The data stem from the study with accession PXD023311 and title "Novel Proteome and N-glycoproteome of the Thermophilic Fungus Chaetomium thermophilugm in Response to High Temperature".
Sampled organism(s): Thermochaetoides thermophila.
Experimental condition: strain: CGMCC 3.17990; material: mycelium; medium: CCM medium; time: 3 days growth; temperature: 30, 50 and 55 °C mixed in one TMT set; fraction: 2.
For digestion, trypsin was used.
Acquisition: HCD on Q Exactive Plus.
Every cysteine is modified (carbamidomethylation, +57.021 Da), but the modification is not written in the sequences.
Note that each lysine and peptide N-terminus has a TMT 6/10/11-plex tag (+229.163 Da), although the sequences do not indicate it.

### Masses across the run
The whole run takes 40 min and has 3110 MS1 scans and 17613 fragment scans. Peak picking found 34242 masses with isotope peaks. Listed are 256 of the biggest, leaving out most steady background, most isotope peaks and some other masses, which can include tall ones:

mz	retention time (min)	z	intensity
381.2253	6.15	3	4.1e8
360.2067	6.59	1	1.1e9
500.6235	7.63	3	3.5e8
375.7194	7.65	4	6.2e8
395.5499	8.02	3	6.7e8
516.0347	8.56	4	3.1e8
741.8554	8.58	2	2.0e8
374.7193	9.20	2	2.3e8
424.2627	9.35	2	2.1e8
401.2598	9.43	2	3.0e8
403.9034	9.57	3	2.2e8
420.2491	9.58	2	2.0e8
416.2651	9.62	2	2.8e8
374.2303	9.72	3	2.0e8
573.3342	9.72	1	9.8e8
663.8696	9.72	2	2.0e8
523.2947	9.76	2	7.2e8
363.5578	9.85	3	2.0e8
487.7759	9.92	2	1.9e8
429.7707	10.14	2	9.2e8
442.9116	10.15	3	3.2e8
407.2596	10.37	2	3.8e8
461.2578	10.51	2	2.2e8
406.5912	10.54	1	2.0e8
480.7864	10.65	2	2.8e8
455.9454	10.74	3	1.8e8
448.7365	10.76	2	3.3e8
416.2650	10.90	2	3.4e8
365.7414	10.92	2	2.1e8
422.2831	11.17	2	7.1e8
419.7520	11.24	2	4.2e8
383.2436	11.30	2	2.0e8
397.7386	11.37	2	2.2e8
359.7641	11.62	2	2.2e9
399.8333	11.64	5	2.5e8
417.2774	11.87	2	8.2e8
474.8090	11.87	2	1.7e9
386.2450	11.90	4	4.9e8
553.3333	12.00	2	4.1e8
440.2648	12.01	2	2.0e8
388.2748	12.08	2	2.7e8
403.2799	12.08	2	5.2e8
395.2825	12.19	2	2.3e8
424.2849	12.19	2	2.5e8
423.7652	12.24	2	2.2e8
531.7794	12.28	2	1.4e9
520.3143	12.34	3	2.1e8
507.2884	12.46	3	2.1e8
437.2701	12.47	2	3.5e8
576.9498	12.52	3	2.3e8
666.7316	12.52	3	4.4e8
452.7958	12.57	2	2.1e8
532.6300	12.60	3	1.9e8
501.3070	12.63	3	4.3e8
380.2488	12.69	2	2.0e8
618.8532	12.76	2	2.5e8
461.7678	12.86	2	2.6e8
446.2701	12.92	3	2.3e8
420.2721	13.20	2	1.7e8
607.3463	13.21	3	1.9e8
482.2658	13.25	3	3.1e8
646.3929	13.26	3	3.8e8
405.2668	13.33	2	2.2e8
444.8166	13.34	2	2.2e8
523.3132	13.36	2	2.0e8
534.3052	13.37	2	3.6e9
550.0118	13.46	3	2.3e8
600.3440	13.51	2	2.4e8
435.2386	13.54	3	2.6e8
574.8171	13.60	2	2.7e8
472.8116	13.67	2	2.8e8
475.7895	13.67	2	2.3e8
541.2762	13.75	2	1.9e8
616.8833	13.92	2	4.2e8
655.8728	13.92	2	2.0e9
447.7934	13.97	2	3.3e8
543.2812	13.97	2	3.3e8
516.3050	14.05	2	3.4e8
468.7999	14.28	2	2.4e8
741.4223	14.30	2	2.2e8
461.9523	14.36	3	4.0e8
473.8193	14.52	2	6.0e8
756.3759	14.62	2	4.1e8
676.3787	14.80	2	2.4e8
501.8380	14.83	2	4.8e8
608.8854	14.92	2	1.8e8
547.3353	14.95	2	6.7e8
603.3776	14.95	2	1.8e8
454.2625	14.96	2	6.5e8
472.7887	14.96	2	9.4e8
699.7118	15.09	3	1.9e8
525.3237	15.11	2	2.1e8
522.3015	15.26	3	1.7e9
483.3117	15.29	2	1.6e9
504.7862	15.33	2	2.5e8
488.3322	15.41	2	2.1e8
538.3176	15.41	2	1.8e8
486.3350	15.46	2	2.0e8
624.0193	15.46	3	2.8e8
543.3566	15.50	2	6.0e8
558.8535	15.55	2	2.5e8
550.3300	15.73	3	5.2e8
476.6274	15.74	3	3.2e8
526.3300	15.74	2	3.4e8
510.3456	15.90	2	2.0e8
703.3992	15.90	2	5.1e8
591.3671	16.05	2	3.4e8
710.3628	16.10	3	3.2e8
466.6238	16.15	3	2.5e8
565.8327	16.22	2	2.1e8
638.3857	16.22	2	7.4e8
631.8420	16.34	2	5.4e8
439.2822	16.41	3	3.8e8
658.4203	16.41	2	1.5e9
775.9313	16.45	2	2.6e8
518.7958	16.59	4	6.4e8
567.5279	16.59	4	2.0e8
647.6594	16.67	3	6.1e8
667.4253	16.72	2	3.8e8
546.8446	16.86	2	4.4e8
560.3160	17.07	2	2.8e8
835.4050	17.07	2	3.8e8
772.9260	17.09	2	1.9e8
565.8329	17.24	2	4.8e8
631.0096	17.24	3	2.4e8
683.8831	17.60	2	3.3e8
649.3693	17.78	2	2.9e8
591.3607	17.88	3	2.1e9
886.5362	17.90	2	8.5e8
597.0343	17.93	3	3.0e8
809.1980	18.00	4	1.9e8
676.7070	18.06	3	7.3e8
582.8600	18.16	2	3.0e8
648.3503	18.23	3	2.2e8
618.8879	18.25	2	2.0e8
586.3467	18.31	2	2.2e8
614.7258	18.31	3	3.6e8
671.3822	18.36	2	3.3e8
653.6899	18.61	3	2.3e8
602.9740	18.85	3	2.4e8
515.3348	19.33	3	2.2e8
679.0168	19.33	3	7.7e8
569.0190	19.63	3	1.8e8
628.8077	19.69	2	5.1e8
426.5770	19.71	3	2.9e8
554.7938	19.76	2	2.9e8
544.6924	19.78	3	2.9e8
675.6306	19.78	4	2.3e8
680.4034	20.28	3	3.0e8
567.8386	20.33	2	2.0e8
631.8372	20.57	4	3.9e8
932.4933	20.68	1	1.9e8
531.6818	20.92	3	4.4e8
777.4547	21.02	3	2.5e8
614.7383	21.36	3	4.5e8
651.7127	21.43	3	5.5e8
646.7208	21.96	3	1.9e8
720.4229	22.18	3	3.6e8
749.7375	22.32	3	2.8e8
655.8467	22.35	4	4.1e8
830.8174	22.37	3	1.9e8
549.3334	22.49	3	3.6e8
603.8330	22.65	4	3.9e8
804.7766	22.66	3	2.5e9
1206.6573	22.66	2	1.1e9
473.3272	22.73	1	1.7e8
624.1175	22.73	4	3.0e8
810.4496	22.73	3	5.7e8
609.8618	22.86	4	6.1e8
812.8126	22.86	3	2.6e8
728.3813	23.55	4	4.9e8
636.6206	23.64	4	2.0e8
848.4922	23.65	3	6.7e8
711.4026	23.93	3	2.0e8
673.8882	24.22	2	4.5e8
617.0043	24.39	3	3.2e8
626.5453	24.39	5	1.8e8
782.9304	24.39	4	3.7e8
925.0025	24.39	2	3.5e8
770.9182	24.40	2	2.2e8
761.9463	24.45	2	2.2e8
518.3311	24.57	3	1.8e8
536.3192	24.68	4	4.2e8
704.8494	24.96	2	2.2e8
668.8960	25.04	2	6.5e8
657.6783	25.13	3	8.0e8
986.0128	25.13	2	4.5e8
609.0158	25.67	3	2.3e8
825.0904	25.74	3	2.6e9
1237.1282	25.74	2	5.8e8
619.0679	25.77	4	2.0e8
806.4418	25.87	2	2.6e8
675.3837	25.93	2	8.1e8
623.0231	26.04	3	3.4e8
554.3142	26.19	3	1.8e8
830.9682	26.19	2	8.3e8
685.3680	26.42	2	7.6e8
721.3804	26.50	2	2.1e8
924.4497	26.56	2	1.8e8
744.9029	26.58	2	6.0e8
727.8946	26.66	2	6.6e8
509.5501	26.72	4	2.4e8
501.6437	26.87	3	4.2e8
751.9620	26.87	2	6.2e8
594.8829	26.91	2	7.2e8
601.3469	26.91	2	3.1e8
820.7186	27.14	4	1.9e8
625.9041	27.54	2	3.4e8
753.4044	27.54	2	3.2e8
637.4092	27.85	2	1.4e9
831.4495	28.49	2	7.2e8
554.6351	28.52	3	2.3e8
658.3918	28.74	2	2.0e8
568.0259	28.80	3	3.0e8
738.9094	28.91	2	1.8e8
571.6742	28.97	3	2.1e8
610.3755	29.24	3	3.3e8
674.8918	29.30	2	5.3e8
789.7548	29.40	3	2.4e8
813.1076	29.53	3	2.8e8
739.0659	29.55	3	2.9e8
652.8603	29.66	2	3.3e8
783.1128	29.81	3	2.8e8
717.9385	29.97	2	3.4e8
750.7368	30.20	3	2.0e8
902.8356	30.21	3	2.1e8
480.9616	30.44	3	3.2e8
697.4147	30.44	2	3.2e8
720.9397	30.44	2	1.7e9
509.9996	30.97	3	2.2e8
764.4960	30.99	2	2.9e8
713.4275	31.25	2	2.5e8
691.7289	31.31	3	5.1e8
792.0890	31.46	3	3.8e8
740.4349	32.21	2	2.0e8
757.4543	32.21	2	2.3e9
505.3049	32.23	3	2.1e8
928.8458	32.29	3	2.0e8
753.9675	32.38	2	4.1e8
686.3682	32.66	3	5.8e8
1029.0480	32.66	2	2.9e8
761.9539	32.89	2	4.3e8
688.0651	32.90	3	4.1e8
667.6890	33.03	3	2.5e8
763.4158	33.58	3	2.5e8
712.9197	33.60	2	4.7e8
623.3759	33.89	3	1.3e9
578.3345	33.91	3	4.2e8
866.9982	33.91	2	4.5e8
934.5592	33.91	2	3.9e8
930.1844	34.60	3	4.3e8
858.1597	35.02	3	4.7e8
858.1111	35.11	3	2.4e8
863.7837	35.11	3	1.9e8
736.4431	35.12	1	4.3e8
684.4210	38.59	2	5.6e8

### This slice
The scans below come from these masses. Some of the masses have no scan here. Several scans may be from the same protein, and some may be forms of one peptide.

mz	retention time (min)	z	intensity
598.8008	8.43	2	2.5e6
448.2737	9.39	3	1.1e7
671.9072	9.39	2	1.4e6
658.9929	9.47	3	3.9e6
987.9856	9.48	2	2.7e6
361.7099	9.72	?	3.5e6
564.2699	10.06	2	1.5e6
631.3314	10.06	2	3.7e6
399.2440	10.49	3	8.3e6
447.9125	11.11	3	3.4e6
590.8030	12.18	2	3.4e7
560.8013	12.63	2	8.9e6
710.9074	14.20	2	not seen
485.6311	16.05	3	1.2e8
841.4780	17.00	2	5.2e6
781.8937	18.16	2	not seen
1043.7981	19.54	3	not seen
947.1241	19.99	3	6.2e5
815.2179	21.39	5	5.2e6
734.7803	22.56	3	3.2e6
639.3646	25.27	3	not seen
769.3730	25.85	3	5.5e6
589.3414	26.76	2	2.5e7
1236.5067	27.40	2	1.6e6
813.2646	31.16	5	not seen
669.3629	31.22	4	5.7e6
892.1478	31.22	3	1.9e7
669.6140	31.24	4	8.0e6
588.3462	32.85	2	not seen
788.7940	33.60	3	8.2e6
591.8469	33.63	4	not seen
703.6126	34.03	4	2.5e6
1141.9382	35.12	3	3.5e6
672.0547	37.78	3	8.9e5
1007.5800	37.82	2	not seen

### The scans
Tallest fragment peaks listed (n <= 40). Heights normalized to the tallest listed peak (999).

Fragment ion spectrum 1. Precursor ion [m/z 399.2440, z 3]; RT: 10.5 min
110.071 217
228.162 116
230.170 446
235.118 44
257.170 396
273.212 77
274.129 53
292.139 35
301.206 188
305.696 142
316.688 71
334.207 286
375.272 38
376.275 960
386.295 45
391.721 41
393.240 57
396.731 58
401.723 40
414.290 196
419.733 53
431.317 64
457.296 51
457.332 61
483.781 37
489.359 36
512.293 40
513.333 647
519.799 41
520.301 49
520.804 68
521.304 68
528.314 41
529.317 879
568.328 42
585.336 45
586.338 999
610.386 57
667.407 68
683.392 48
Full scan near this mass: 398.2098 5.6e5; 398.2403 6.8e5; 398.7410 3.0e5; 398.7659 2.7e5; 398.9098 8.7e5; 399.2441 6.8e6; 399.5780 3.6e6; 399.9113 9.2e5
Peak labels:
376.275  y1
513.333  y2
257.170  y2 2+
610.386  y3
305.696  y3 2+
667.407  y4
334.207  y4 2+
391.721  y5 2+
301.206  b1
414.290  b2
529.317  b3
586.338  b4
683.392  b5
568.328  b4-H2O
401.723  b6-H2O 2+
273.212  a1
386.295  a2
393.240  precursor-H2O 3+
235.118  internal PH
292.139  internal GPH
110.071  imm(H)
230.170  tag ion
Rank 1: ALDGPHK - 0.99
Source protein: Vacuolar protein sorting/targeting protein 10 (CTHT_0009300, G0S0A2, Chaetomium thermophilum)

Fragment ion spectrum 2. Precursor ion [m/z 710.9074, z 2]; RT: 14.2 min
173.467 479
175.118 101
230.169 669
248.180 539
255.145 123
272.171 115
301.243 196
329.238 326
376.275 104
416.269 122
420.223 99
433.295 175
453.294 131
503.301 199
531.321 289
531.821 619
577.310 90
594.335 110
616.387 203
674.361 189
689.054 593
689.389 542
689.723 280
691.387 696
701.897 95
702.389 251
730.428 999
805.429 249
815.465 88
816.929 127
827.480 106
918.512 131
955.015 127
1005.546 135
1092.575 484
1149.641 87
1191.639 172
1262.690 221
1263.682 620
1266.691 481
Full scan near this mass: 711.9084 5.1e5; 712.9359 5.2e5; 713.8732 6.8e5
Peak labels:
175.118  y1
272.171  y2
594.335  y5
691.387  y6
805.429  y7
918.512  y8
1005.546  y9
1092.575  y10
329.238  b1
416.269  b2
503.301  b3
616.387  b4
730.428  b5
827.480  b6
1149.641  b9
255.145  y2-NH3
577.310  y5-NH3
674.361  y6-NH3
301.243  a1
701.897  precursor-H2O 2+
702.389  precursor-NH3 2+
420.223  internal PPPQ
230.169  tag ion
Rank 1: VSSLNPPPQPR - 0.99
Source protein: Uncharacterized protein (CTHT_0004500, G0RXW2, Chaetomium thermophilum)

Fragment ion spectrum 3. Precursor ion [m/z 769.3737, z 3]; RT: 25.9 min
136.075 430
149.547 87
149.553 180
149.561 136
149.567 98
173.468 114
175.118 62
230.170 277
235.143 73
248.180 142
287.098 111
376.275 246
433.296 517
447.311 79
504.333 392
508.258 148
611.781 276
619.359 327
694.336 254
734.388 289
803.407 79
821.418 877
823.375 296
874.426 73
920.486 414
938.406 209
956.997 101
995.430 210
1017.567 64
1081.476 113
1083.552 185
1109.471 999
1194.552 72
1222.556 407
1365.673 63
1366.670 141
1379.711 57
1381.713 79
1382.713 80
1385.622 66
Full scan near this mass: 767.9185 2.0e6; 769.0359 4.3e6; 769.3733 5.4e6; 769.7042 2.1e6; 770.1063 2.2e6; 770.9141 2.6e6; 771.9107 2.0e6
Peak labels:
376.275  y1
433.296  y2
504.333  y3
619.359  y4
734.388  y5
821.418  y6
920.486  y7
1083.552  y8
508.258  b2
694.336  b3
823.375  b4
938.406  b5
995.430  b6
1109.471  b7
1222.556  b8
1385.622  b9
803.407  y6-H2O
1081.476  a7
1194.552  a8
287.098  internal DGN
136.075  imm(Y)
230.170  tag ion
Rank 1: DYWEDGNLYVSDDAGK as its M+1 isotope - 0.99
Source protein: Vacuolar protein sorting/targeting protein 10 (CTHT_0009300, G0S0A2, Chaetomium thermophilum)

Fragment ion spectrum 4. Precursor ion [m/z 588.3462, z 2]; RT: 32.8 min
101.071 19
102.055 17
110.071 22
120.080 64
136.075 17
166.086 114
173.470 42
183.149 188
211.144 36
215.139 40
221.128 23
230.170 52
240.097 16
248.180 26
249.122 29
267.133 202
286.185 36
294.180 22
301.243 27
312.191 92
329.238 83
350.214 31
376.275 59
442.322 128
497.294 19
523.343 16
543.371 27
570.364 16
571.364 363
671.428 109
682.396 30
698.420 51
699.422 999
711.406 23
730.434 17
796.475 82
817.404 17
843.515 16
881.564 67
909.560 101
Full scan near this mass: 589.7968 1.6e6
Peak labels:
166.086  y1
267.133  y2
329.238  b1
442.322  b2
571.364  b3
699.422  b4
796.475  b5
909.560  b6
249.122  y2-H2O
682.396  b4-NH3
301.243  a1
543.371  a3
671.428  a4
881.564  a6
183.149  internal PI-CO
211.144  internal PI
215.139  internal IT
294.180  internal PIT-H2O
312.191  internal PIT
101.071  imm(Q)
102.055  imm(E)
120.080  imm(F)
230.170  tag ion
Rank 1: VLEQPITF - 0.99
Source protein: alpha-glucosidase (CTHT_0031850, G0S4V9, Chaetomium thermophilum)

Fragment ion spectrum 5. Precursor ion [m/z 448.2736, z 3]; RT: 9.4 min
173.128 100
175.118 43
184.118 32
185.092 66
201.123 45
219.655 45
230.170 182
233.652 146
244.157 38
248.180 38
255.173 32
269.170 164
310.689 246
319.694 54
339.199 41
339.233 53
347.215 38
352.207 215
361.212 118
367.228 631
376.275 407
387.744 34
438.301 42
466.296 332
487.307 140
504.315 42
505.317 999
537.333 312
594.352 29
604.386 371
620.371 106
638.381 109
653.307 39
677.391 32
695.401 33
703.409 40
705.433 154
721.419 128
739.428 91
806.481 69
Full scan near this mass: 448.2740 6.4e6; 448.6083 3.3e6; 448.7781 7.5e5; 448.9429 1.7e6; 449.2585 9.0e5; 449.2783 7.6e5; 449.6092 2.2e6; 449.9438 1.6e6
Peak labels:
376.275  y1
505.317  y2
604.386  y3
705.433  y4
806.481  y5
367.228  b1
184.118  b1 2+
466.296  b2
233.652  b2 2+
537.333  b3
269.170  b3 2+
638.381  b4
319.694  b4 2+
739.428  b5
487.307  y2-H2O
244.157  y2-H2O 2+
620.371  b4-H2O
310.689  b4-H2O 2+
721.419  b5-H2O
361.212  b5-H2O 2+
339.233  a1
438.301  a2
173.128  internal TV-CO
201.123  internal TV
230.170  tag ion
Rank 1: HVATTVEK - 0.99
Source protein: Zn(2)-C6 fungal-type domain-containing protein (CTHT_0031690, G0S4N9, Chaetomium thermophilum)

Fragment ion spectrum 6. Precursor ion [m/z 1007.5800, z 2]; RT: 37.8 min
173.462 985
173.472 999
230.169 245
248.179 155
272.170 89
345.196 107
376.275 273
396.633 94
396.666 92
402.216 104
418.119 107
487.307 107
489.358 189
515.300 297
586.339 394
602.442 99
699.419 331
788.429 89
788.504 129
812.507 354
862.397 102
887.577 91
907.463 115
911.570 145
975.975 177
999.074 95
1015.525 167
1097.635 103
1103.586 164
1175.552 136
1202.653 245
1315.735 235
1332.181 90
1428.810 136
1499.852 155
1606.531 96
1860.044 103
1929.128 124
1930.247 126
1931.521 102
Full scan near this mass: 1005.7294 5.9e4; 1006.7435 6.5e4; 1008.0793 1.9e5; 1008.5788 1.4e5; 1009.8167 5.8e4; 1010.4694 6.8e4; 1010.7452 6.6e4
Peak labels:
272.170  y2
1103.586  y10
1202.653  y11
1315.735  y12
1428.810  y13
1499.852  y14
345.196  b1
402.216  b2
515.300  b3
586.339  b4
699.419  b5
812.507  b6
911.570  b7
1097.635  b9
487.307  a3
999.074  precursor-NH3 2+
230.169  tag ion
Rank 1: DGLALLVGEYLIANAPR - 0.99
Source protein: Exocyst complex component Sec8 (CTHT_0061930, G0SE01, Chaetomium thermophilum)

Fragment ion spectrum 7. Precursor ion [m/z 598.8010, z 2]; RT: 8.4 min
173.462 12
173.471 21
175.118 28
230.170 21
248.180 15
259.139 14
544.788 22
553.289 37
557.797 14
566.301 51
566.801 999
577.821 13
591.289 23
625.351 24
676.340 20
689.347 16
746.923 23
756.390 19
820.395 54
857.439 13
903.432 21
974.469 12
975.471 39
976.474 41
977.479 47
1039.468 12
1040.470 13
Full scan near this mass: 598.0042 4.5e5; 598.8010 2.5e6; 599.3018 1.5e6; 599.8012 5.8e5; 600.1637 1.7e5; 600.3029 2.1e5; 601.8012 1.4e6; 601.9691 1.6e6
Peak labels:
175.118  y1
676.340  y6
689.347  b5
820.395  b6
259.139  y2-NH3
625.351  b5-CH4SO
756.390  b6-CH4SO
857.439  b7-CH4SO
903.432  b7-H2O
566.801  precursor-CH4SO 2+
230.170  tag ion
Rank 1: M[+15.9949]GSPAMTTR - 0.90
Source protein: Serine hydroxymethyltransferase (CTHT_0047070, G0S9T2, Chaetomium thermophilum)

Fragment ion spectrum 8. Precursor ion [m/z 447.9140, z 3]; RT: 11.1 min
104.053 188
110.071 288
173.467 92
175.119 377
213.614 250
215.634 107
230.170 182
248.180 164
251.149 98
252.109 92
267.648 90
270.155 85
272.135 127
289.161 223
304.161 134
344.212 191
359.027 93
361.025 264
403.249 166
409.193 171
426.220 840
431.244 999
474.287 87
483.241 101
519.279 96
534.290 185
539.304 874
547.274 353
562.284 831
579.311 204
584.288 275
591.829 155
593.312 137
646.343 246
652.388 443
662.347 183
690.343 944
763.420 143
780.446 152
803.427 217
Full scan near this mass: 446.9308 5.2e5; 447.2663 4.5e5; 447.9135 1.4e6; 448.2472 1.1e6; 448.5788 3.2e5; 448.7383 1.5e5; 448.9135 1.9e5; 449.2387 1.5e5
Peak labels:
175.119  y1
289.161  y2
426.220  y3
213.614  y3 2+
539.304  y4
270.155  y4 2+
652.388  y5
780.446  y6
344.212  b1
431.244  b2
562.284  b3
690.343  b4
803.427  b5
272.135  y2-NH3
409.193  y3-NH3
763.420  y6-NH3
403.249  a2
534.290  a3
662.347  a4
251.149  internal IH
252.109  internal HN
104.053  imm(M)
110.071  imm(H)
230.170  tag ion
Rank 1: NSMQIIHNR - 0.99
Source protein: DNA replication licensing factor MCM4 (CTHT_0057150, G0SCG6, Chaetomium thermophilum)

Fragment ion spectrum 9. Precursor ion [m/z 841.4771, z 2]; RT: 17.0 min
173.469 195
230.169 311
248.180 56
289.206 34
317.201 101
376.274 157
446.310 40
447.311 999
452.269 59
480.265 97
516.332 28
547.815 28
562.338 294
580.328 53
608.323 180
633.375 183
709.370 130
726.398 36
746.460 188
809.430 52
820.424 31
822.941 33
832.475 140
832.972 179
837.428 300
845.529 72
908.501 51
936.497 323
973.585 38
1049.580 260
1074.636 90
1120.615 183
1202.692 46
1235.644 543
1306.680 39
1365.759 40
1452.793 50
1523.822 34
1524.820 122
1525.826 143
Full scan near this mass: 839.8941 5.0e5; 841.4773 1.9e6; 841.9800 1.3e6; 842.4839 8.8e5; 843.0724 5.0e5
Peak labels:
376.274  y1
447.311  y2
562.338  y3
633.375  y4
746.460  y5
845.529  y6
973.585  y7
1074.636  y8
1202.692  y9
1365.759  y10
317.201  b1
480.265  b2
608.323  b3
709.370  b4
837.428  b5
936.497  b6
1049.580  b7
1120.615  b8
1235.644  b9
1306.680  b10
289.206  a1
452.269  a2
580.328  a3
809.430  a5
908.501  a6
832.475  precursor-H2O 2+
832.972  precursor-NH3 2+
230.169  tag ion
Rank 1: SYQTQVLAN[+0.9840]AK - 0.99
Source protein: Serine hydroxymethyltransferase (CTHT_0047070, G0S9T2, Chaetomium thermophilum)

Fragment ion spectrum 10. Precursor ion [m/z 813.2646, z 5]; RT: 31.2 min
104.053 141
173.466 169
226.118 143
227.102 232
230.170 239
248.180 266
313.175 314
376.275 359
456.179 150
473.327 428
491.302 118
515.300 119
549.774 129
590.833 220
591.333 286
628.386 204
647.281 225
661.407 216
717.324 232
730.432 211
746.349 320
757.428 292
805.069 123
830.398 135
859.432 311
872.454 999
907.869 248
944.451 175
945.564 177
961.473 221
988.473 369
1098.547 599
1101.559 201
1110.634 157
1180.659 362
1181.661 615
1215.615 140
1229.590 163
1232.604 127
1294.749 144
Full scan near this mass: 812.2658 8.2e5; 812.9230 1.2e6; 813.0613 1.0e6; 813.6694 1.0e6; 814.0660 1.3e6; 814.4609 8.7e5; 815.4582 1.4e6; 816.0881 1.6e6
Peak labels: no ion series assigned
Rank 1: none found

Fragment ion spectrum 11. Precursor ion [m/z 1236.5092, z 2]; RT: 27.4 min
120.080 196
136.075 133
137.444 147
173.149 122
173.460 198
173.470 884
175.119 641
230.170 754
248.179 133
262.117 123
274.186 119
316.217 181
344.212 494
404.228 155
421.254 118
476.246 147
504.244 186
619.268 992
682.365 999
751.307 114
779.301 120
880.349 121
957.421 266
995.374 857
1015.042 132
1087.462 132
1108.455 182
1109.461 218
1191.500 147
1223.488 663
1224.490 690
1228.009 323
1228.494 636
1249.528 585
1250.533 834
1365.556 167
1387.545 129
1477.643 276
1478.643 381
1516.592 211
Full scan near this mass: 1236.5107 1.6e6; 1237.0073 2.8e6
Peak labels:
175.119  y1
274.186  y2
421.254  y3
682.365  y5
957.421  y7
1249.528  y9
1477.643  y11
344.212  b1
504.244  b2
619.268  b3
779.301  b4
880.349  b5
995.374  b6
1108.455  b7
1223.488  b8
404.228  y3-NH3
316.217  a1
476.246  a2
751.307  a4
262.117  internal FN
120.080  imm(F)
136.075  imm(Y)
230.170  tag ion
1109.461  b7 isotope
1224.490  b8 isotope
1250.533  y9 isotope
1478.643  y11 isotope
Rank 1: NCDCTDLDYECDFNFVR - 0.99
Source protein: Vacuolar protein sorting/targeting protein 10 (CTHT_0009300, G0S0A2, Chaetomium thermophilum)

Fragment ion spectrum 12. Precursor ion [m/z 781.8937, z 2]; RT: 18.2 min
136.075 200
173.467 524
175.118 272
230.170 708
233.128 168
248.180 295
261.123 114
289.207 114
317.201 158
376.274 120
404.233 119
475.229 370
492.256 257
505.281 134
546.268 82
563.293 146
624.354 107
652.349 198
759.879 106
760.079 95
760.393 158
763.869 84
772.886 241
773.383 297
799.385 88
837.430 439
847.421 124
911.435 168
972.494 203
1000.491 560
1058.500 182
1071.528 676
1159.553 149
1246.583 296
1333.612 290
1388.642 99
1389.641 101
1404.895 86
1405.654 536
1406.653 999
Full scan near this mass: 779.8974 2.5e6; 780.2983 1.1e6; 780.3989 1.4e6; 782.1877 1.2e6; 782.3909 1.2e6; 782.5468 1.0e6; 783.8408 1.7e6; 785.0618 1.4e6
Peak labels:
175.118  y1
492.256  y4
563.293  y5
911.435  y8
1058.500  y9
1159.553  y10
1246.583  y11
317.201  b1
404.233  b2
505.281  b3
652.349  b4
837.430  b6
1000.491  b7
1071.528  b8
475.229  y4-NH3
546.268  y5-NH3
289.207  a1
624.354  a4
972.494  a7
772.886  precursor-H2O 2+
773.383  precursor-NH3 2+
233.128  internal PY-CO
261.123  internal PY
136.075  imm(Y)
230.170  tag ion
Rank 1: SSTFQGYAPYGR - 0.99
Source protein: P68 RBP/TagC-like beta-propeller domain-containing protein (CTHT_0065190, G0SG64, Chaetomium thermophilum)

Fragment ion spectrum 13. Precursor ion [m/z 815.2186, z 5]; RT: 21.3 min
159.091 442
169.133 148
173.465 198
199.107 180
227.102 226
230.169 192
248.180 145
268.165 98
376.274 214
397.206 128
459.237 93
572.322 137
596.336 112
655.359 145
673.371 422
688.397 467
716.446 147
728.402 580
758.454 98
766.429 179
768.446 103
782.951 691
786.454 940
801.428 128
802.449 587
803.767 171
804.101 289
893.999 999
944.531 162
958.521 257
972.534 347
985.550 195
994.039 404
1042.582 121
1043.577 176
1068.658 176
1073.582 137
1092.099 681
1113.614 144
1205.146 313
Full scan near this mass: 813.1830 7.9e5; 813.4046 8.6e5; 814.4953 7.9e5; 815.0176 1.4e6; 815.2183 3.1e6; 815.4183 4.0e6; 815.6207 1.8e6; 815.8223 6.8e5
Peak labels: no ion series assigned
Rank 1: no reliable match

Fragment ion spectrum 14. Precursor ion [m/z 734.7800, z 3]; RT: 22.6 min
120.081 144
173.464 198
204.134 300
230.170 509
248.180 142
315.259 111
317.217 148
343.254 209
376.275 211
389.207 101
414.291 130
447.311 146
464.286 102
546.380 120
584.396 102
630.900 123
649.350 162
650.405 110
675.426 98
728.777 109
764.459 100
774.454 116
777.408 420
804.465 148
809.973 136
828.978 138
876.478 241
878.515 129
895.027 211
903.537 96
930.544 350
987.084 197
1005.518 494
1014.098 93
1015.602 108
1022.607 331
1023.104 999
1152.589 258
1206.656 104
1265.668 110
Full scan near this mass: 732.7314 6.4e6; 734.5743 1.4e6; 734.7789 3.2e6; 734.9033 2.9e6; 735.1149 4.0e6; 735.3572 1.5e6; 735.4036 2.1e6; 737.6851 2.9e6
Peak labels:
376.275  y1
447.311  y2
546.380  y3
675.426  y4
804.465  y5
903.537  y6
630.900  y7 2+
774.454  y10 2+
809.973  y11 2+
895.027  y13 2+
930.544  y14 2+
343.254  b1
414.291  b2
584.396  b4
650.405  b9 2+
764.459  b11 2+
828.978  b12 2+
878.515  b13 2+
315.259  a1
728.777  precursor-H2O 3+
230.170  tag ion
Rank 1: LAGLATGEKVEEVAK - 0.99
Source protein: Uncharacterized protein (CTHT_0007400, G0RYP3, Chaetomium thermophilum)

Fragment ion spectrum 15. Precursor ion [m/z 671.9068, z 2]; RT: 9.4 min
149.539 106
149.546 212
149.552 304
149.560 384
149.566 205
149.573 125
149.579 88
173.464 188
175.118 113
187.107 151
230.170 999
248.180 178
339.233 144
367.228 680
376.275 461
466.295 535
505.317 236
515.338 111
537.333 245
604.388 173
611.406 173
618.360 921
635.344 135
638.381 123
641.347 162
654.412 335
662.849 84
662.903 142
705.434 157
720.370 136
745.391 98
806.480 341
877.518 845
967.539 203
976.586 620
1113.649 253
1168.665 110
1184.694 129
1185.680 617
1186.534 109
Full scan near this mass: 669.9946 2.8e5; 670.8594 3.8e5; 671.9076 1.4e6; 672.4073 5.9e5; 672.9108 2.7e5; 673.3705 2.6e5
The same neutral mass as scan 5, at another charge and at about the same time. The peaks in common include that scan's b2, b3, b4, y1, y2, y3, y4 and y5.
Peak labels:
376.275  y1
505.317  y2
604.388  y3
705.434  y4
806.480  y5
877.518  y6
976.586  y7
367.228  b1
466.295  b2
537.333  b3
638.381  b4
967.539  b7
339.233  a1
662.903  precursor-H2O 2+
230.170  tag ion
Rank 1: HVATTVEK - 0.99
Source protein: Zn(2)-C6 fungal-type domain-containing protein (CTHT_0031690, G0S4N9, Chaetomium thermophilum)

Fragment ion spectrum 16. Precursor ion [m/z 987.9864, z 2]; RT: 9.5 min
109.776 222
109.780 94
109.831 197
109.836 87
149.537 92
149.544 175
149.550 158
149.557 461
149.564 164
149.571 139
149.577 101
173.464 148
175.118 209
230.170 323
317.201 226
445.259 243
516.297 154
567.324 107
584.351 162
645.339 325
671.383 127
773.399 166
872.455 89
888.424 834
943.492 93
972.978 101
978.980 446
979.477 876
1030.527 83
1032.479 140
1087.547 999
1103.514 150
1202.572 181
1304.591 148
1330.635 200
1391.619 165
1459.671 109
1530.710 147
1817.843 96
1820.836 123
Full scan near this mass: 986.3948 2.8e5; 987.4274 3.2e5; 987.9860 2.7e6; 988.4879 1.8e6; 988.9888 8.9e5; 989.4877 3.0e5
Peak labels:
175.118  y1
584.351  y5
671.383  y6
872.455  y8
943.492  y9
1030.527  y10
1087.547  y11
1202.572  y12
1330.635  y13
1459.671  y14
1530.710  y15
317.201  b1
445.259  b2
516.297  b3
645.339  b4
773.399  b5
888.424  b6
1032.479  b8
1103.514  b9
1304.591  b11
1391.619  b12
567.324  y5-NH3
978.980  precursor-H2O 2+
979.477  precursor-NH3 2+
230.170  tag ion
Rank 1: SQAEQDGSASNSPQALR - 0.99
Source protein: Exocyst complex component Sec8 (CTHT_0061930, G0SE01, Chaetomium thermophilum)

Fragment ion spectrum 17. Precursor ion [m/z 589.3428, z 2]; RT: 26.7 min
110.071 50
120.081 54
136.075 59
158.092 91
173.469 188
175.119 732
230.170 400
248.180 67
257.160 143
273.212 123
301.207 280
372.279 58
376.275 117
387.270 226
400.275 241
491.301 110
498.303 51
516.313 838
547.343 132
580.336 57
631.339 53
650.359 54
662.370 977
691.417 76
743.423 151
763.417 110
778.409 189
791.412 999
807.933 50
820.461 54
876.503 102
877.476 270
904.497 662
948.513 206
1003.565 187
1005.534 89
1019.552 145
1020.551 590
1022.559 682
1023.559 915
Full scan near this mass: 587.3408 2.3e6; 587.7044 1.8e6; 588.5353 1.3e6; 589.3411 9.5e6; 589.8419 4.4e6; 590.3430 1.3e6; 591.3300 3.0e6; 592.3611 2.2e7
Peak labels:
175.119  y1
387.270  y3
516.313  y4
631.339  y5
778.409  y6
877.476  y7
301.207  b1
400.275  b2
547.343  b3
662.370  b4
791.412  b5
904.497  b6
1003.565  b7
158.092  y1-NH3
257.160  y2-NH3
498.303  y4-H2O
273.212  a1
372.279  a2
763.417  a5
876.503  a6
580.336  precursor-H2O 2+
120.081  imm(F)
230.170  tag ion
Rank 1: AVFDELVR - 0.99
Source protein: Signal recognition particle 54 kDa protein (CTHT_0050420, G0SD15, Chaetomium thermophilum)

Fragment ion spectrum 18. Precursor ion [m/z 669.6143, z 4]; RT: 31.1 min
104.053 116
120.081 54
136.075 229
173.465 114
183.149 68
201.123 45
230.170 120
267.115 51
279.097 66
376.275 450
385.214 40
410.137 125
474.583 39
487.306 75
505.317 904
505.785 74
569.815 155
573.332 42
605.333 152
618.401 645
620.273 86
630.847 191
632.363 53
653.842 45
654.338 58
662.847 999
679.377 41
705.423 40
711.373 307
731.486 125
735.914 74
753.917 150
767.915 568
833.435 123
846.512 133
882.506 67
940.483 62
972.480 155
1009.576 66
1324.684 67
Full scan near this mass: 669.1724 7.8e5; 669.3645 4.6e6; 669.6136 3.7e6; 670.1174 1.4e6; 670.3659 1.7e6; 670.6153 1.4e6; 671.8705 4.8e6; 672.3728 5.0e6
Peak labels:
376.275  y1
505.317  y2
618.401  y3
731.486  y4
846.512  y5
1009.576  y6
632.363  b4
385.214  b5 2+
882.506  b6
505.785  b7 2+
569.815  b8 2+
605.333  b9 2+
1324.684  b10
662.847  b10 2+
711.373  b11 2+
767.915  b12 2+
833.435  b13 2+
972.480  b15 2+
487.306  y2-H2O
705.423  b5-CH4SO
653.842  b10-H2O 2+
654.338  b10-NH3 2+
279.097  internal YD
410.137  internal MYD
620.273  internal PIMYD
104.053  imm(M)
136.075  imm(Y)
230.170  tag ion
Rank 1: M[+15.9949]LAAHLQQADPIMYDIIEK as its M+1 isotope - 0.99
Source protein: Serine hydroxymethyltransferase (CTHT_0047070, G0S9T2, Chaetomium thermophilum)

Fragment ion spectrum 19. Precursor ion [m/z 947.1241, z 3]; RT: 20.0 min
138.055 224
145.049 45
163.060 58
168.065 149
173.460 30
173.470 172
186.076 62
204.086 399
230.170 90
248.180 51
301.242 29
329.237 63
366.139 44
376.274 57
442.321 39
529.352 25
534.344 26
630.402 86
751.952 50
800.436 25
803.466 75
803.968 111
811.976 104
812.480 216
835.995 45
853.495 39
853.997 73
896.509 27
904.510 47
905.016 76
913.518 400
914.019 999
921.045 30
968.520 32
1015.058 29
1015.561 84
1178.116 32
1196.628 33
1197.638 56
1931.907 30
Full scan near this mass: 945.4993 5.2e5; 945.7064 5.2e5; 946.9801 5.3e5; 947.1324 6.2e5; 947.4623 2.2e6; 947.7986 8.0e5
Peak labels:
376.274  y1
534.344  y3
896.509  y6
329.237  b1
442.321  b2
529.352  b3
630.402  b4
301.242  a1
138.055  oxonium HexNAc fragment
168.065  oxonium HexNAc-2H2O
186.076  oxonium HexNAc-H2O
204.086  oxonium HexNAc
366.139  oxonium HexHexNAc
811.976  Y0 2+
913.518  Y1 2+
1015.058  Y2 2+
230.170  tag ion
Rank 1: VLSTPTFN[+1216.4229]GTK - 0.90
Source protein: Dienelactone hydrolase domain-containing protein (CTHT_0022020, G0S3Z9, Chaetomium thermophilum)

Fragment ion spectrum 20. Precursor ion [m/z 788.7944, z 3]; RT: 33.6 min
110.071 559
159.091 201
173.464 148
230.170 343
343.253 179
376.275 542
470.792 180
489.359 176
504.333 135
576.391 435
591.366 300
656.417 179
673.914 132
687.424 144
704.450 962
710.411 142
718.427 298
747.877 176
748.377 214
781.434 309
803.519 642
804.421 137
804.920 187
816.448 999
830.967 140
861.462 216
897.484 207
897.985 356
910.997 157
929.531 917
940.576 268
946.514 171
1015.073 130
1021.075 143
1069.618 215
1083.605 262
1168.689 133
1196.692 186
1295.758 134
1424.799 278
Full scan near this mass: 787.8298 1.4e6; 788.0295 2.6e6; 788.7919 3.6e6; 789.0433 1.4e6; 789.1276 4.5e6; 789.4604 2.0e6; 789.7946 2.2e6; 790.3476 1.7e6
Peak labels:
376.275  y1
489.359  y2
576.391  y3
704.450  y4
803.519  y5
940.576  y6
470.792  y6 2+
1069.618  y7
1168.689  y8
718.427  y11 2+
343.253  b1
816.448  b6
929.531  b7
1083.605  b9
1196.692  b10
1295.758  b11
1424.799  b12
781.434  b13 2+
830.967  b14 2+
687.424  y4-NH3
946.514  y16-NH3 2+
110.071  imm(H)
230.170  tag ion
Rank 1: LLGMGDIPGLVEHVQSLK - 0.99
Source protein: Signal recognition particle 54 kDa protein (CTHT_0050420, G0SD15, Chaetomium thermophilum)

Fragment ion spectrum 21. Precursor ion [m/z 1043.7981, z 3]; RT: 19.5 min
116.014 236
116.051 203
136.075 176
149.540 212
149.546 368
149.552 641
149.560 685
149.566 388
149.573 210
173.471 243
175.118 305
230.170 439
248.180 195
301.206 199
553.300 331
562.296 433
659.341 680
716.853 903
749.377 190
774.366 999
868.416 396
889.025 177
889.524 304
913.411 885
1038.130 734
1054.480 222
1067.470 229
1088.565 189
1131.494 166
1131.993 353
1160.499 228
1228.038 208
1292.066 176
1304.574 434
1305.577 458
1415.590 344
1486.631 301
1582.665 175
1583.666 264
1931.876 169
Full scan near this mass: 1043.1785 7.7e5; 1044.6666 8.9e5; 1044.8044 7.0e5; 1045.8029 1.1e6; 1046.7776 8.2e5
Peak labels:
175.118  y1
868.416  y8
1054.480  y10
1304.574  y12
1582.665  y14
301.206  b1
749.377  b6
553.300  b9 2+
659.341  b11 2+
716.853  b12 2+
774.366  b13 2+
913.411  b15 2+
1131.494  b19 2+
1088.565  b9-NH3
1038.130  precursor-NH3 3+
136.075  imm(Y)
230.170  tag ion
1131.993  b19 2+ isotope
1305.577  y12 isotope
1583.666  y14 isotope
Rank 1: AGGYGNLSRPDDDYDSYGEGYVSASER - 0.90
Source protein: Exocyst complex component Sec8 (CTHT_0061930, G0SE01, Chaetomium thermophilum)

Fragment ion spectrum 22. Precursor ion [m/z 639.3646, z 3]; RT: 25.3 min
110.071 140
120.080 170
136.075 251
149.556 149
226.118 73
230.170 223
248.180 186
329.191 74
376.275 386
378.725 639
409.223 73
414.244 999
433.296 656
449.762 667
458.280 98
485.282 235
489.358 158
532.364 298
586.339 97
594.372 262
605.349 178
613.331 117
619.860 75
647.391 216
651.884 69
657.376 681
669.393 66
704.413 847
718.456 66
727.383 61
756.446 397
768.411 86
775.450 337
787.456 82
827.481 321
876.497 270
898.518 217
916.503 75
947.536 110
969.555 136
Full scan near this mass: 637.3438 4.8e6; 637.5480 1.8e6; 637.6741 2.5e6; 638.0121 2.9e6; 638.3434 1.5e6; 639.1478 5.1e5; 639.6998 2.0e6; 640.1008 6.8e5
Peak labels:
376.275  y1
433.296  y2
532.364  y3
647.391  y4
704.413  y5
775.450  y6
876.497  y7
947.536  y8
586.339  b4
657.376  b5
756.446  b6
827.481  b7
898.518  b8
969.555  b9
230.170  tag ion
Rank 1: AVDAAVAAAATAGDVGK - 0.99
Source protein: RNA polymerase II transcription factor B subunit 3 (CTHT_0060790, G0SF48, Chaetomium thermophilum)

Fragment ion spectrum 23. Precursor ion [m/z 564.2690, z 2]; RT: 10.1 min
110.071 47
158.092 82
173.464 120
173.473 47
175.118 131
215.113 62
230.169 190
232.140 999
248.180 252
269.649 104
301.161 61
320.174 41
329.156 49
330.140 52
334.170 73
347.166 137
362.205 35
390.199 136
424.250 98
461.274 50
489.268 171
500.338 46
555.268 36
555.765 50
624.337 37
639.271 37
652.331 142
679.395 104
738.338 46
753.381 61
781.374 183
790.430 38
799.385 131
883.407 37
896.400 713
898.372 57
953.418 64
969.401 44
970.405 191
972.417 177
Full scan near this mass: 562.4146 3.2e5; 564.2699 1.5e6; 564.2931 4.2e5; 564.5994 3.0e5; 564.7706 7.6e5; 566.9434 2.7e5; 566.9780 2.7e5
Peak labels:
175.118  y1
232.140  y2
347.166  y3
639.271  y5
738.338  y6
390.199  b1
489.268  b2
652.331  b3
781.374  b4
896.400  b5
953.418  b6
158.092  y1-NH3
215.113  y2-NH3
329.156  y3-H2O
330.140  y3-NH3
362.205  a1
461.274  a2
624.337  a3
753.381  a4
555.268  precursor-H2O 2+
230.169  tag ion
555.765  precursor-H2O 2+ isotope
Rank 1: CVYEN[+0.9840]GR - 0.99
Source protein: Zn(2)-C6 fungal-type domain-containing protein (CTHT_0031690, G0S4N9, Chaetomium thermophilum)

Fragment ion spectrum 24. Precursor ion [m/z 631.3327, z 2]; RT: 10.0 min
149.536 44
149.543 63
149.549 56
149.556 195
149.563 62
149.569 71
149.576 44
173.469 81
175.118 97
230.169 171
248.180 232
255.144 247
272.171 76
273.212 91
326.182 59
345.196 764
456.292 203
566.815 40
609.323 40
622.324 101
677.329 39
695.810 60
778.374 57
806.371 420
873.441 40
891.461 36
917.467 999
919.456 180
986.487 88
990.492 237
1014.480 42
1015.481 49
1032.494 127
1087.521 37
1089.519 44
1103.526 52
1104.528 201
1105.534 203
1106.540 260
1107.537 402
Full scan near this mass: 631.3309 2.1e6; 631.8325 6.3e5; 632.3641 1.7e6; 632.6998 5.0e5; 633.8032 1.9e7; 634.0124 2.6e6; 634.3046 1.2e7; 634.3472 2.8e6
Peak labels:
175.118  y1
272.171  y2
456.292  y4
917.467  y9
345.196  b1
677.329  b5
806.371  b6
919.456  b7
990.492  b8
255.144  y2-NH3
326.182  y3-NH3
778.374  a6
891.461  a7
622.324  precursor-H2O 2+
230.169  tag ion
Rank 1: N[+0.9840]GSTSEIAPR - 0.99
Source protein: Protein sip5 (CTHT_0046520, G0S9N4, Chaetomium thermophilum)

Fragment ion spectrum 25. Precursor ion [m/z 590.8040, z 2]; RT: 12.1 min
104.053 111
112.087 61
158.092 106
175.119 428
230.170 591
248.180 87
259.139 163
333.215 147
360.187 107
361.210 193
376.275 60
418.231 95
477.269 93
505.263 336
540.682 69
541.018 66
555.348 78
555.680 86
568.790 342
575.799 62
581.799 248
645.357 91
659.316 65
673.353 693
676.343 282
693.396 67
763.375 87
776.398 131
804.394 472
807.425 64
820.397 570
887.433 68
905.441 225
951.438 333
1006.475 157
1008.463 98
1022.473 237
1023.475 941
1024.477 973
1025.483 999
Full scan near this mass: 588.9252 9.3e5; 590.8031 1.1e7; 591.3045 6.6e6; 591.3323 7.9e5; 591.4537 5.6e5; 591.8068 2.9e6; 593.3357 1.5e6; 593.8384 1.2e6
Relative to scan 7, the neutral mass is about 15.99 Da lighter. Recurring here: scan 7's y1 and y6. Shifted by that mass: scan 7's b5 to 673.353, b6 to 804.394.
Peak labels:
175.119  y1
676.343  y6
763.375  y7
820.397  y8
361.210  b1
418.231  b2
505.263  b3
673.353  b5
804.394  b6
905.441  b7
158.092  y1-NH3
259.139  y2-NH3
360.187  y3-NH3
659.316  y6-NH3
887.433  b7-H2O
333.215  a1
477.269  a3
645.357  a5
776.398  a6
581.799  precursor-H2O 2+
104.053  imm(M)
112.087  imm(R-NH3)
230.170  tag ion
Rank 1: MGSPAMTTR - 0.99
Source protein: Serine hydroxymethyltransferase (CTHT_0047070, G0S9T2, Chaetomium thermophilum)

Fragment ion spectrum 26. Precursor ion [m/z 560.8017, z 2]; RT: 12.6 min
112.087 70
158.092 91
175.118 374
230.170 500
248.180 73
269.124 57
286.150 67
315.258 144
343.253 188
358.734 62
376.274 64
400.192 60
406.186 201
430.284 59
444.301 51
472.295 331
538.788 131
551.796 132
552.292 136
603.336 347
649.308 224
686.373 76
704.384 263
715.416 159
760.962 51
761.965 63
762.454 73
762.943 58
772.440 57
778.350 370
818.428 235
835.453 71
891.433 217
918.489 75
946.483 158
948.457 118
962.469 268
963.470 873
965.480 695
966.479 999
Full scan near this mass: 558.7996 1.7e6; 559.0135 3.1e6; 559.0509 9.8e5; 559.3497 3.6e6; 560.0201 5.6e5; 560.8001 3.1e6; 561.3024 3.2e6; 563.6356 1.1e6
Peak labels:
175.118  y1
649.308  y5
778.350  y6
343.253  b1
472.295  b2
603.336  b3
704.384  b4
818.428  b5
946.483  b6
158.092  y1-NH3
286.150  y2-NH3
400.192  y3-NH3
686.373  b4-H2O
315.258  a1
444.301  a2
918.489  a6
551.796  precursor-H2O 2+
552.292  precursor-NH3 2+
112.087  imm(R-NH3)
230.170  tag ion
Rank 1: IEMTNQR - 0.99
Source protein: DNA replication licensing factor MCM4 (CTHT_0057150, G0SCG6, Chaetomium thermophilum)

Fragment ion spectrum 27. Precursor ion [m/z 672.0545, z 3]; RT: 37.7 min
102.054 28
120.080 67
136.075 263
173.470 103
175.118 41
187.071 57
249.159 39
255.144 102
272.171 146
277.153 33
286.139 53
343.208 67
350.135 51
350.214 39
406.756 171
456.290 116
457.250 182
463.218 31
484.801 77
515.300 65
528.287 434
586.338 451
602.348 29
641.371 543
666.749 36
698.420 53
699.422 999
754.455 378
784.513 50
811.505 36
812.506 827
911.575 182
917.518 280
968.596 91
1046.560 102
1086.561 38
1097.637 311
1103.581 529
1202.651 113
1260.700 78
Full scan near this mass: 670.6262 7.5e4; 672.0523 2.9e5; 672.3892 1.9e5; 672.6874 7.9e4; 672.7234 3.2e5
The same neutral mass as scan 6, at another charge and at about the same time. Shared peaks include that scan's b4, b5, b6, b7, b9, y2, y10 and y11.
Peak labels:
175.118  y1
272.171  y2
343.208  y3
457.250  y4
528.287  y5
641.371  y6
754.455  y7
917.518  y8
1046.560  y9
1103.581  y10
1202.651  y11
515.300  b3
586.338  b4
699.422  b5
812.506  b6
911.575  b7
968.596  b8
1097.637  b9
1260.700  b10
255.144  y2-NH3
1086.561  y10-NH3
784.513  a6
187.071  internal GE
249.159  internal YL-CO
277.153  internal YL
286.139  internal VGE
350.135  internal GEY
463.218  internal GEYL
102.054  imm(E)
136.075  imm(Y)
Rank 1: DGLALLVGEYLIANAPR - 0.99
Source protein: Exocyst complex component Sec8 (CTHT_0061930, G0SE01, Chaetomium thermophilum)

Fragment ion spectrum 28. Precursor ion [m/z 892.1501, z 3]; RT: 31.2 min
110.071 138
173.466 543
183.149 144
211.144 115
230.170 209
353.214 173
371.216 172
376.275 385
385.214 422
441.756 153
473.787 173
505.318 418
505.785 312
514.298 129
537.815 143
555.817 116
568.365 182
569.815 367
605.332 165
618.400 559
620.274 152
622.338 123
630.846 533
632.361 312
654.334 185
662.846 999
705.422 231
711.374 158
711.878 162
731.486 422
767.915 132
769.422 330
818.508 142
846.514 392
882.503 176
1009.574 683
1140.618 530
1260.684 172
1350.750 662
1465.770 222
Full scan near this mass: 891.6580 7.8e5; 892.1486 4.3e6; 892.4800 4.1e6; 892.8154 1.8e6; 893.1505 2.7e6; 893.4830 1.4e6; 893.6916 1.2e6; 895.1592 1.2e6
Peak labels:
376.275  y1
505.318  y2
618.400  y3
731.486  y4
846.514  y5
1009.574  y6
1140.618  y7
1350.750  y9
1465.770  y10
632.361  b4
769.422  b5
385.214  b5 2+
882.503  b6
441.756  b6 2+
505.785  b7 2+
569.815  b8 2+
605.332  b9 2+
662.846  b10 2+
711.374  b11 2+
767.915  b12 2+
568.365  b4-CH4SO
705.422  b5-CH4SO
818.508  b6-CH4SO
1260.684  b10-CH4SO
654.334  b10-NH3 2+
183.149  internal PI-CO
211.144  internal PI
620.274  internal PIMYD
110.071  imm(H)
230.170  tag ion
711.878  b11 2+ isotope
Rank 1: M[+15.9949]LAAHLQQADPIMYDIIEK - 0.99
Source protein: Serine hydroxymethyltransferase (CTHT_0047070, G0S9T2, Chaetomium thermophilum)

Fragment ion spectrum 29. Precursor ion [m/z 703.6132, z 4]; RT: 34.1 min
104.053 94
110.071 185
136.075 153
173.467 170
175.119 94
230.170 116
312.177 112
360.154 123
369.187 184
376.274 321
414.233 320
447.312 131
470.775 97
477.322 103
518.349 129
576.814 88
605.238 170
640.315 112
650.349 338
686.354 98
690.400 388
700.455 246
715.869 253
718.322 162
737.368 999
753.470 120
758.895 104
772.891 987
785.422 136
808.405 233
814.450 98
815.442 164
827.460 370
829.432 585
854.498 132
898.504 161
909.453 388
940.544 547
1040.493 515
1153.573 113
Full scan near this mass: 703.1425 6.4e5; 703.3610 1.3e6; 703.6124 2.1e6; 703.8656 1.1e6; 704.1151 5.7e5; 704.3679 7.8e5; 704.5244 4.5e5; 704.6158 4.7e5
Peak labels:
175.119  y1
312.177  y2
640.315  y5
737.368  y6
369.187  y6 2+
808.405  y7
909.453  y8
1040.493  y9
1153.573  y10
690.400  b4
827.460  b5
414.233  b5 2+
940.544  b6
470.775  b6 2+
576.814  b8 2+
650.349  b9 2+
715.869  b10 2+
772.891  b11 2+
829.432  b12 2+
360.154  internal PDF
605.238  internal PDFMN
718.322  internal PDFMNL
104.053  imm(M)
110.071  imm(H)
230.170  tag ion
Rank 1: LFAEHIPDFMNLIMTAPAQEHR as its M+1 isotope - 0.99
Source protein: Putative sit4-associating protein (CTHT_0020230, G0S399, Chaetomium thermophilum)

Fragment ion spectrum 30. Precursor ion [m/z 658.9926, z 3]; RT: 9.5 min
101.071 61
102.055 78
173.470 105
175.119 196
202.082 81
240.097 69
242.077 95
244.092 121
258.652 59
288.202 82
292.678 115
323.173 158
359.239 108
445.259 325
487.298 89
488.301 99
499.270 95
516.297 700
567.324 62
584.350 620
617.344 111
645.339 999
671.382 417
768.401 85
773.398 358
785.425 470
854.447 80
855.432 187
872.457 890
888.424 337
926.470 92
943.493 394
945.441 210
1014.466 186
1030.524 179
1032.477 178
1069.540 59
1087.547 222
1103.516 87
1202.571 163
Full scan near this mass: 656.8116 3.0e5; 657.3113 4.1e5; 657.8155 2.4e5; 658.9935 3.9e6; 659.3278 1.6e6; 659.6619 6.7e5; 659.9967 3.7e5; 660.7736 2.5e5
The same neutral mass as scan 16, at another charge and at about the same time. Shared peaks include that scan's y1, y5, y6, y8, y9, y10, y11 and y12.
Peak labels:
175.119  y1
288.202  y2
359.239  y3
487.298  y4
584.350  y5
292.678  y5 2+
671.382  y6
785.425  y7
872.457  y8
943.493  y9
1030.524  y10
1087.547  y11
1202.571  y12
445.259  b2
516.297  b3
645.339  b4
773.398  b5
888.424  b6
945.441  b7
1032.477  b8
1103.516  b9
567.324  y5-NH3
768.401  y7-NH3
854.447  y8-H2O
855.432  y8-NH3
926.470  y9-NH3
1069.540  y11-H2O
499.270  b3-NH3
1014.466  b8-H2O
488.301  a3
617.344  a4
202.082  internal SN
244.092  internal QD
101.071  imm(Q)
102.055  imm(E)
Rank 1: SQAEQDGSASNSPQALR - 0.99
Source protein: Exocyst complex component Sec8 (CTHT_0061930, G0SE01, Chaetomium thermophilum)

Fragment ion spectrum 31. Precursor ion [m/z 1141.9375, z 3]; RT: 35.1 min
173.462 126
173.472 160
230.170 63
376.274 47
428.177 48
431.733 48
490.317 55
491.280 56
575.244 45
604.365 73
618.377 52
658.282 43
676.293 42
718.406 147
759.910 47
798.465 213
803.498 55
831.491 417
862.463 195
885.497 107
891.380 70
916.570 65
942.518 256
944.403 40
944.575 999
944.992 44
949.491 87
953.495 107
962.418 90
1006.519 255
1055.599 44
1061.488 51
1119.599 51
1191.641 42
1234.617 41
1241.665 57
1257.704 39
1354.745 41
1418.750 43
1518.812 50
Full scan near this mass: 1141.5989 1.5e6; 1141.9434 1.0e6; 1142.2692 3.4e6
Peak labels:
376.274  y1
490.317  y2
618.377  y3
862.463  y5
431.733  y5 2+
949.491  y6
1006.519  y7
1119.599  y8
1418.750  y11
491.280  b2
604.365  b3
718.406  b4
831.491  b5
944.575  b6
1257.704  b9
1518.812  b11
798.465  y5-CH4SO
885.497  y6-CH4SO
942.518  y7-CH4SO
1055.599  y8-CH4SO
1241.665  y10-CH4SO
1354.745  y11-CH4SO
803.498  a5
428.177  internal PSEN
575.244  internal PSENF
676.293  internal PSENFT
230.170  tag ion
Rank 1: NFINLIPSENFTSQAVLDALGSPM[+15.9949]QNK as its M+1 isotope - 0.98
Source protein: Serine hydroxymethyltransferase (CTHT_0047070, G0S9T2, Chaetomium thermophilum)

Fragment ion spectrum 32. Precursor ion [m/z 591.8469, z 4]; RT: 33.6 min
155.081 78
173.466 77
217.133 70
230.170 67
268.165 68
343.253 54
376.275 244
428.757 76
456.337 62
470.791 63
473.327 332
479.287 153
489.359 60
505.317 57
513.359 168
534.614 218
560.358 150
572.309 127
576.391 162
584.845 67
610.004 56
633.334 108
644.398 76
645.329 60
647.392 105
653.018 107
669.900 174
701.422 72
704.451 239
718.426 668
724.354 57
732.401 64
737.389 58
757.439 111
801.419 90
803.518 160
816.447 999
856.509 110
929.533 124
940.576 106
The same neutral mass as scan 20, at another charge and at about the same time. Recurring here: that scan's y1, y2, y3, y4, y5, y6, y6 2+ and y11 2+.
Peak labels:
376.275  y1
489.359  y2
576.391  y3
704.451  y4
803.518  y5
940.576  y6
470.791  y6 2+
584.845  y8 2+
669.900  y10 2+
718.426  y11 2+
479.287  y11 3+
343.253  b1
456.337  b2
513.359  b3
644.398  b4
701.422  b5
816.447  b6
929.533  b7
155.081  internal PG
268.165  internal IPG
633.334  internal PGLVEH
230.170  tag ion
Rank 1: LLGMGDIPGLVEHVQSLK - 0.99
Source protein: Signal recognition particle 54 kDa protein (CTHT_0050420, G0SD15, Chaetomium thermophilum)
Probable second peptide in the scan: VAGAATGVVVASPSK [z=3] - y3 560.358, y4 647.392, b7 757.439, b8 856.509

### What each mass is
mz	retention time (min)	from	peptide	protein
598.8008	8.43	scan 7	M[+15.9949]GSPAMTTR	Serine hydroxymethyltransferase (G0S9T2)
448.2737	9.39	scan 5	HVATTVEK	Zn(2)-C6 fungal-type domain-containing protein (G0S4N9)
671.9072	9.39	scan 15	HVATTVEK	Zn(2)-C6 fungal-type domain-containing protein (G0S4N9)
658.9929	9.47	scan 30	SQAEQDGSASNSPQALR	Exocyst complex component Sec8 (G0SE01)
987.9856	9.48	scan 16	SQAEQDGSASNSPQALR	Exocyst complex component Sec8 (G0SE01)
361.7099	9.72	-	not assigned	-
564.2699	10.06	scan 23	CVYEN[+0.9840]GR	Zn(2)-C6 fungal-type domain-containing protein (G0S4N9)
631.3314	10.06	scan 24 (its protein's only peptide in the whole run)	N[+0.9840]GSTSEIAPR	Protein sip5 (G0S9N4) (rests on one peptide)
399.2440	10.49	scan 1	ALDGPHK	Vacuolar protein sorting/targeting protein 10 (G0S0A2)
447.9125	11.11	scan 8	NSMQIIHNR	DNA replication licensing factor MCM4 (G0SCG6)
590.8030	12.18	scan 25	MGSPAMTTR	Serine hydroxymethyltransferase (G0S9T2)
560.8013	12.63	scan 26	IEMTNQR	DNA replication licensing factor MCM4 (G0SCG6)
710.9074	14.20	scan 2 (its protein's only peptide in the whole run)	VSSLNPPPQPR	Uncharacterized protein (G0RXW2) (rests on one peptide)
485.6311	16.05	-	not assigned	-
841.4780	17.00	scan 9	SYQTQVLAN[+0.9840]AK	Serine hydroxymethyltransferase (G0S9T2)
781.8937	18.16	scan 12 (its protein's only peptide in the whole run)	SSTFQGYAPYGR	P68 RBP/TagC-like beta-propeller domain-containing protein (G0SG64) (rests on one peptide)
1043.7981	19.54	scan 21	AGGYGNLSRPDDDYDSYGEGYVSASER	Exocyst complex component Sec8 (G0SE01)
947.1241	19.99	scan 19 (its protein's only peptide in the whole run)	VLSTPTFN[+1216.4229]GTK	Dienelactone hydrolase domain-containing protein (G0S3Z9) (rests on one peptide)
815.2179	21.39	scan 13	not assigned	-
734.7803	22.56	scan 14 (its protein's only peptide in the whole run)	LAGLATGEKVEEVAK	Uncharacterized protein (G0RYP3) (rests on one peptide)
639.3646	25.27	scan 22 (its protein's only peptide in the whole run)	AVDAAVAAAATAGDVGK	RNA polymerase II transcription factor B subunit 3 (G0SF48) (rests on one peptide)
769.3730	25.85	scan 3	DYWEDGNLYVSDDAGK as its M+1 isotope	Vacuolar protein sorting/targeting protein 10 (G0S0A2)
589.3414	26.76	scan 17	AVFDELVR	Signal recognition particle 54 kDa protein (G0SD15)
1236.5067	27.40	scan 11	NCDCTDLDYECDFNFVR	Vacuolar protein sorting/targeting protein 10 (G0S0A2)
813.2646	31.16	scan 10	not assigned	-
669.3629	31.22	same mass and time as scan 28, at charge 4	M[+15.9949]LAAHLQQADPIMYDIIEK	Serine hydroxymethyltransferase (G0S9T2)
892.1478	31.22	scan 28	M[+15.9949]LAAHLQQADPIMYDIIEK	Serine hydroxymethyltransferase (G0S9T2)
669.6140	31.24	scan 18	M[+15.9949]LAAHLQQADPIMYDIIEK as its M+1 isotope	Serine hydroxymethyltransferase (G0S9T2)
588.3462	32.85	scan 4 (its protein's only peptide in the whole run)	VLEQPITF	alpha-glucosidase (G0S4V9) (rests on one peptide)
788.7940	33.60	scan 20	LLGMGDIPGLVEHVQSLK	Signal recognition particle 54 kDa protein (G0SD15)
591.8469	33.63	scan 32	LLGMGDIPGLVEHVQSLK	Signal recognition particle 54 kDa protein (G0SD15)
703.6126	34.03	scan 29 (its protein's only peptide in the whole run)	LFAEHIPDFMNLIMTAPAQEHR as its M+1 isotope	Putative sit4-associating protein (G0S399) (rests on one peptide)
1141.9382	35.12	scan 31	NFINLIPSENFTSQAVLDALGSPM[+15.9949]QNK as its M+1 isotope	Serine hydroxymethyltransferase (G0S9T2)
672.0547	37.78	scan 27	DGLALLVGEYLIANAPR	Exocyst complex component Sec8 (G0SE01)
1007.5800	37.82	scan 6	DGLALLVGEYLIANAPR	Exocyst complex component Sec8 (G0SE01)

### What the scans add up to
- Scans 1, 3 and 11: 3 peptides of Vacuolar protein sorting/targeting protein 10 (CTHT_0009300, G0S0A2, Chaetomium thermophilum). These scans cover residues 444-459, 464-470 and 610-626 of its 1528 residues.
- Scans 5, 15 and 23: 2 peptides of Zn(2)-C6 fungal-type domain-containing protein (CTHT_0031690, G0S4N9, Chaetomium thermophilum). These scans cover residues 26-32 and 96-103 of its 683 residues.
- Scans 6, 16, 21, 27 and 30: 3 peptides of Exocyst complex component Sec8 (CTHT_0061930, G0SE01, Chaetomium thermophilum). These scans cover residues 10-36, 724-740 and 976-992 of its 1126 residues.
- Scans 7, 9, 18, 25, 28 and 31: 4 peptides of Serine hydroxymethyltransferase (CTHT_0047070, G0S9T2, Chaetomium thermophilum). These scans cover residues 53-71, 78-104, 358-368 and 441-449 of its 532 residues.
- Scans 8 and 26: 2 peptides of DNA replication licensing factor MCM4 (CTHT_0057150, G0SCG6, Chaetomium thermophilum). These scans cover residues 303-309 and 453-461 of its 1017 residues.
- Scans 17, 20 and 32: 2 peptides of Signal recognition particle 54 kDa protein (CTHT_0050420, G0SD15, Chaetomium thermophilum). These scans cover residues 78-85 and 294-311 of its 514 residues.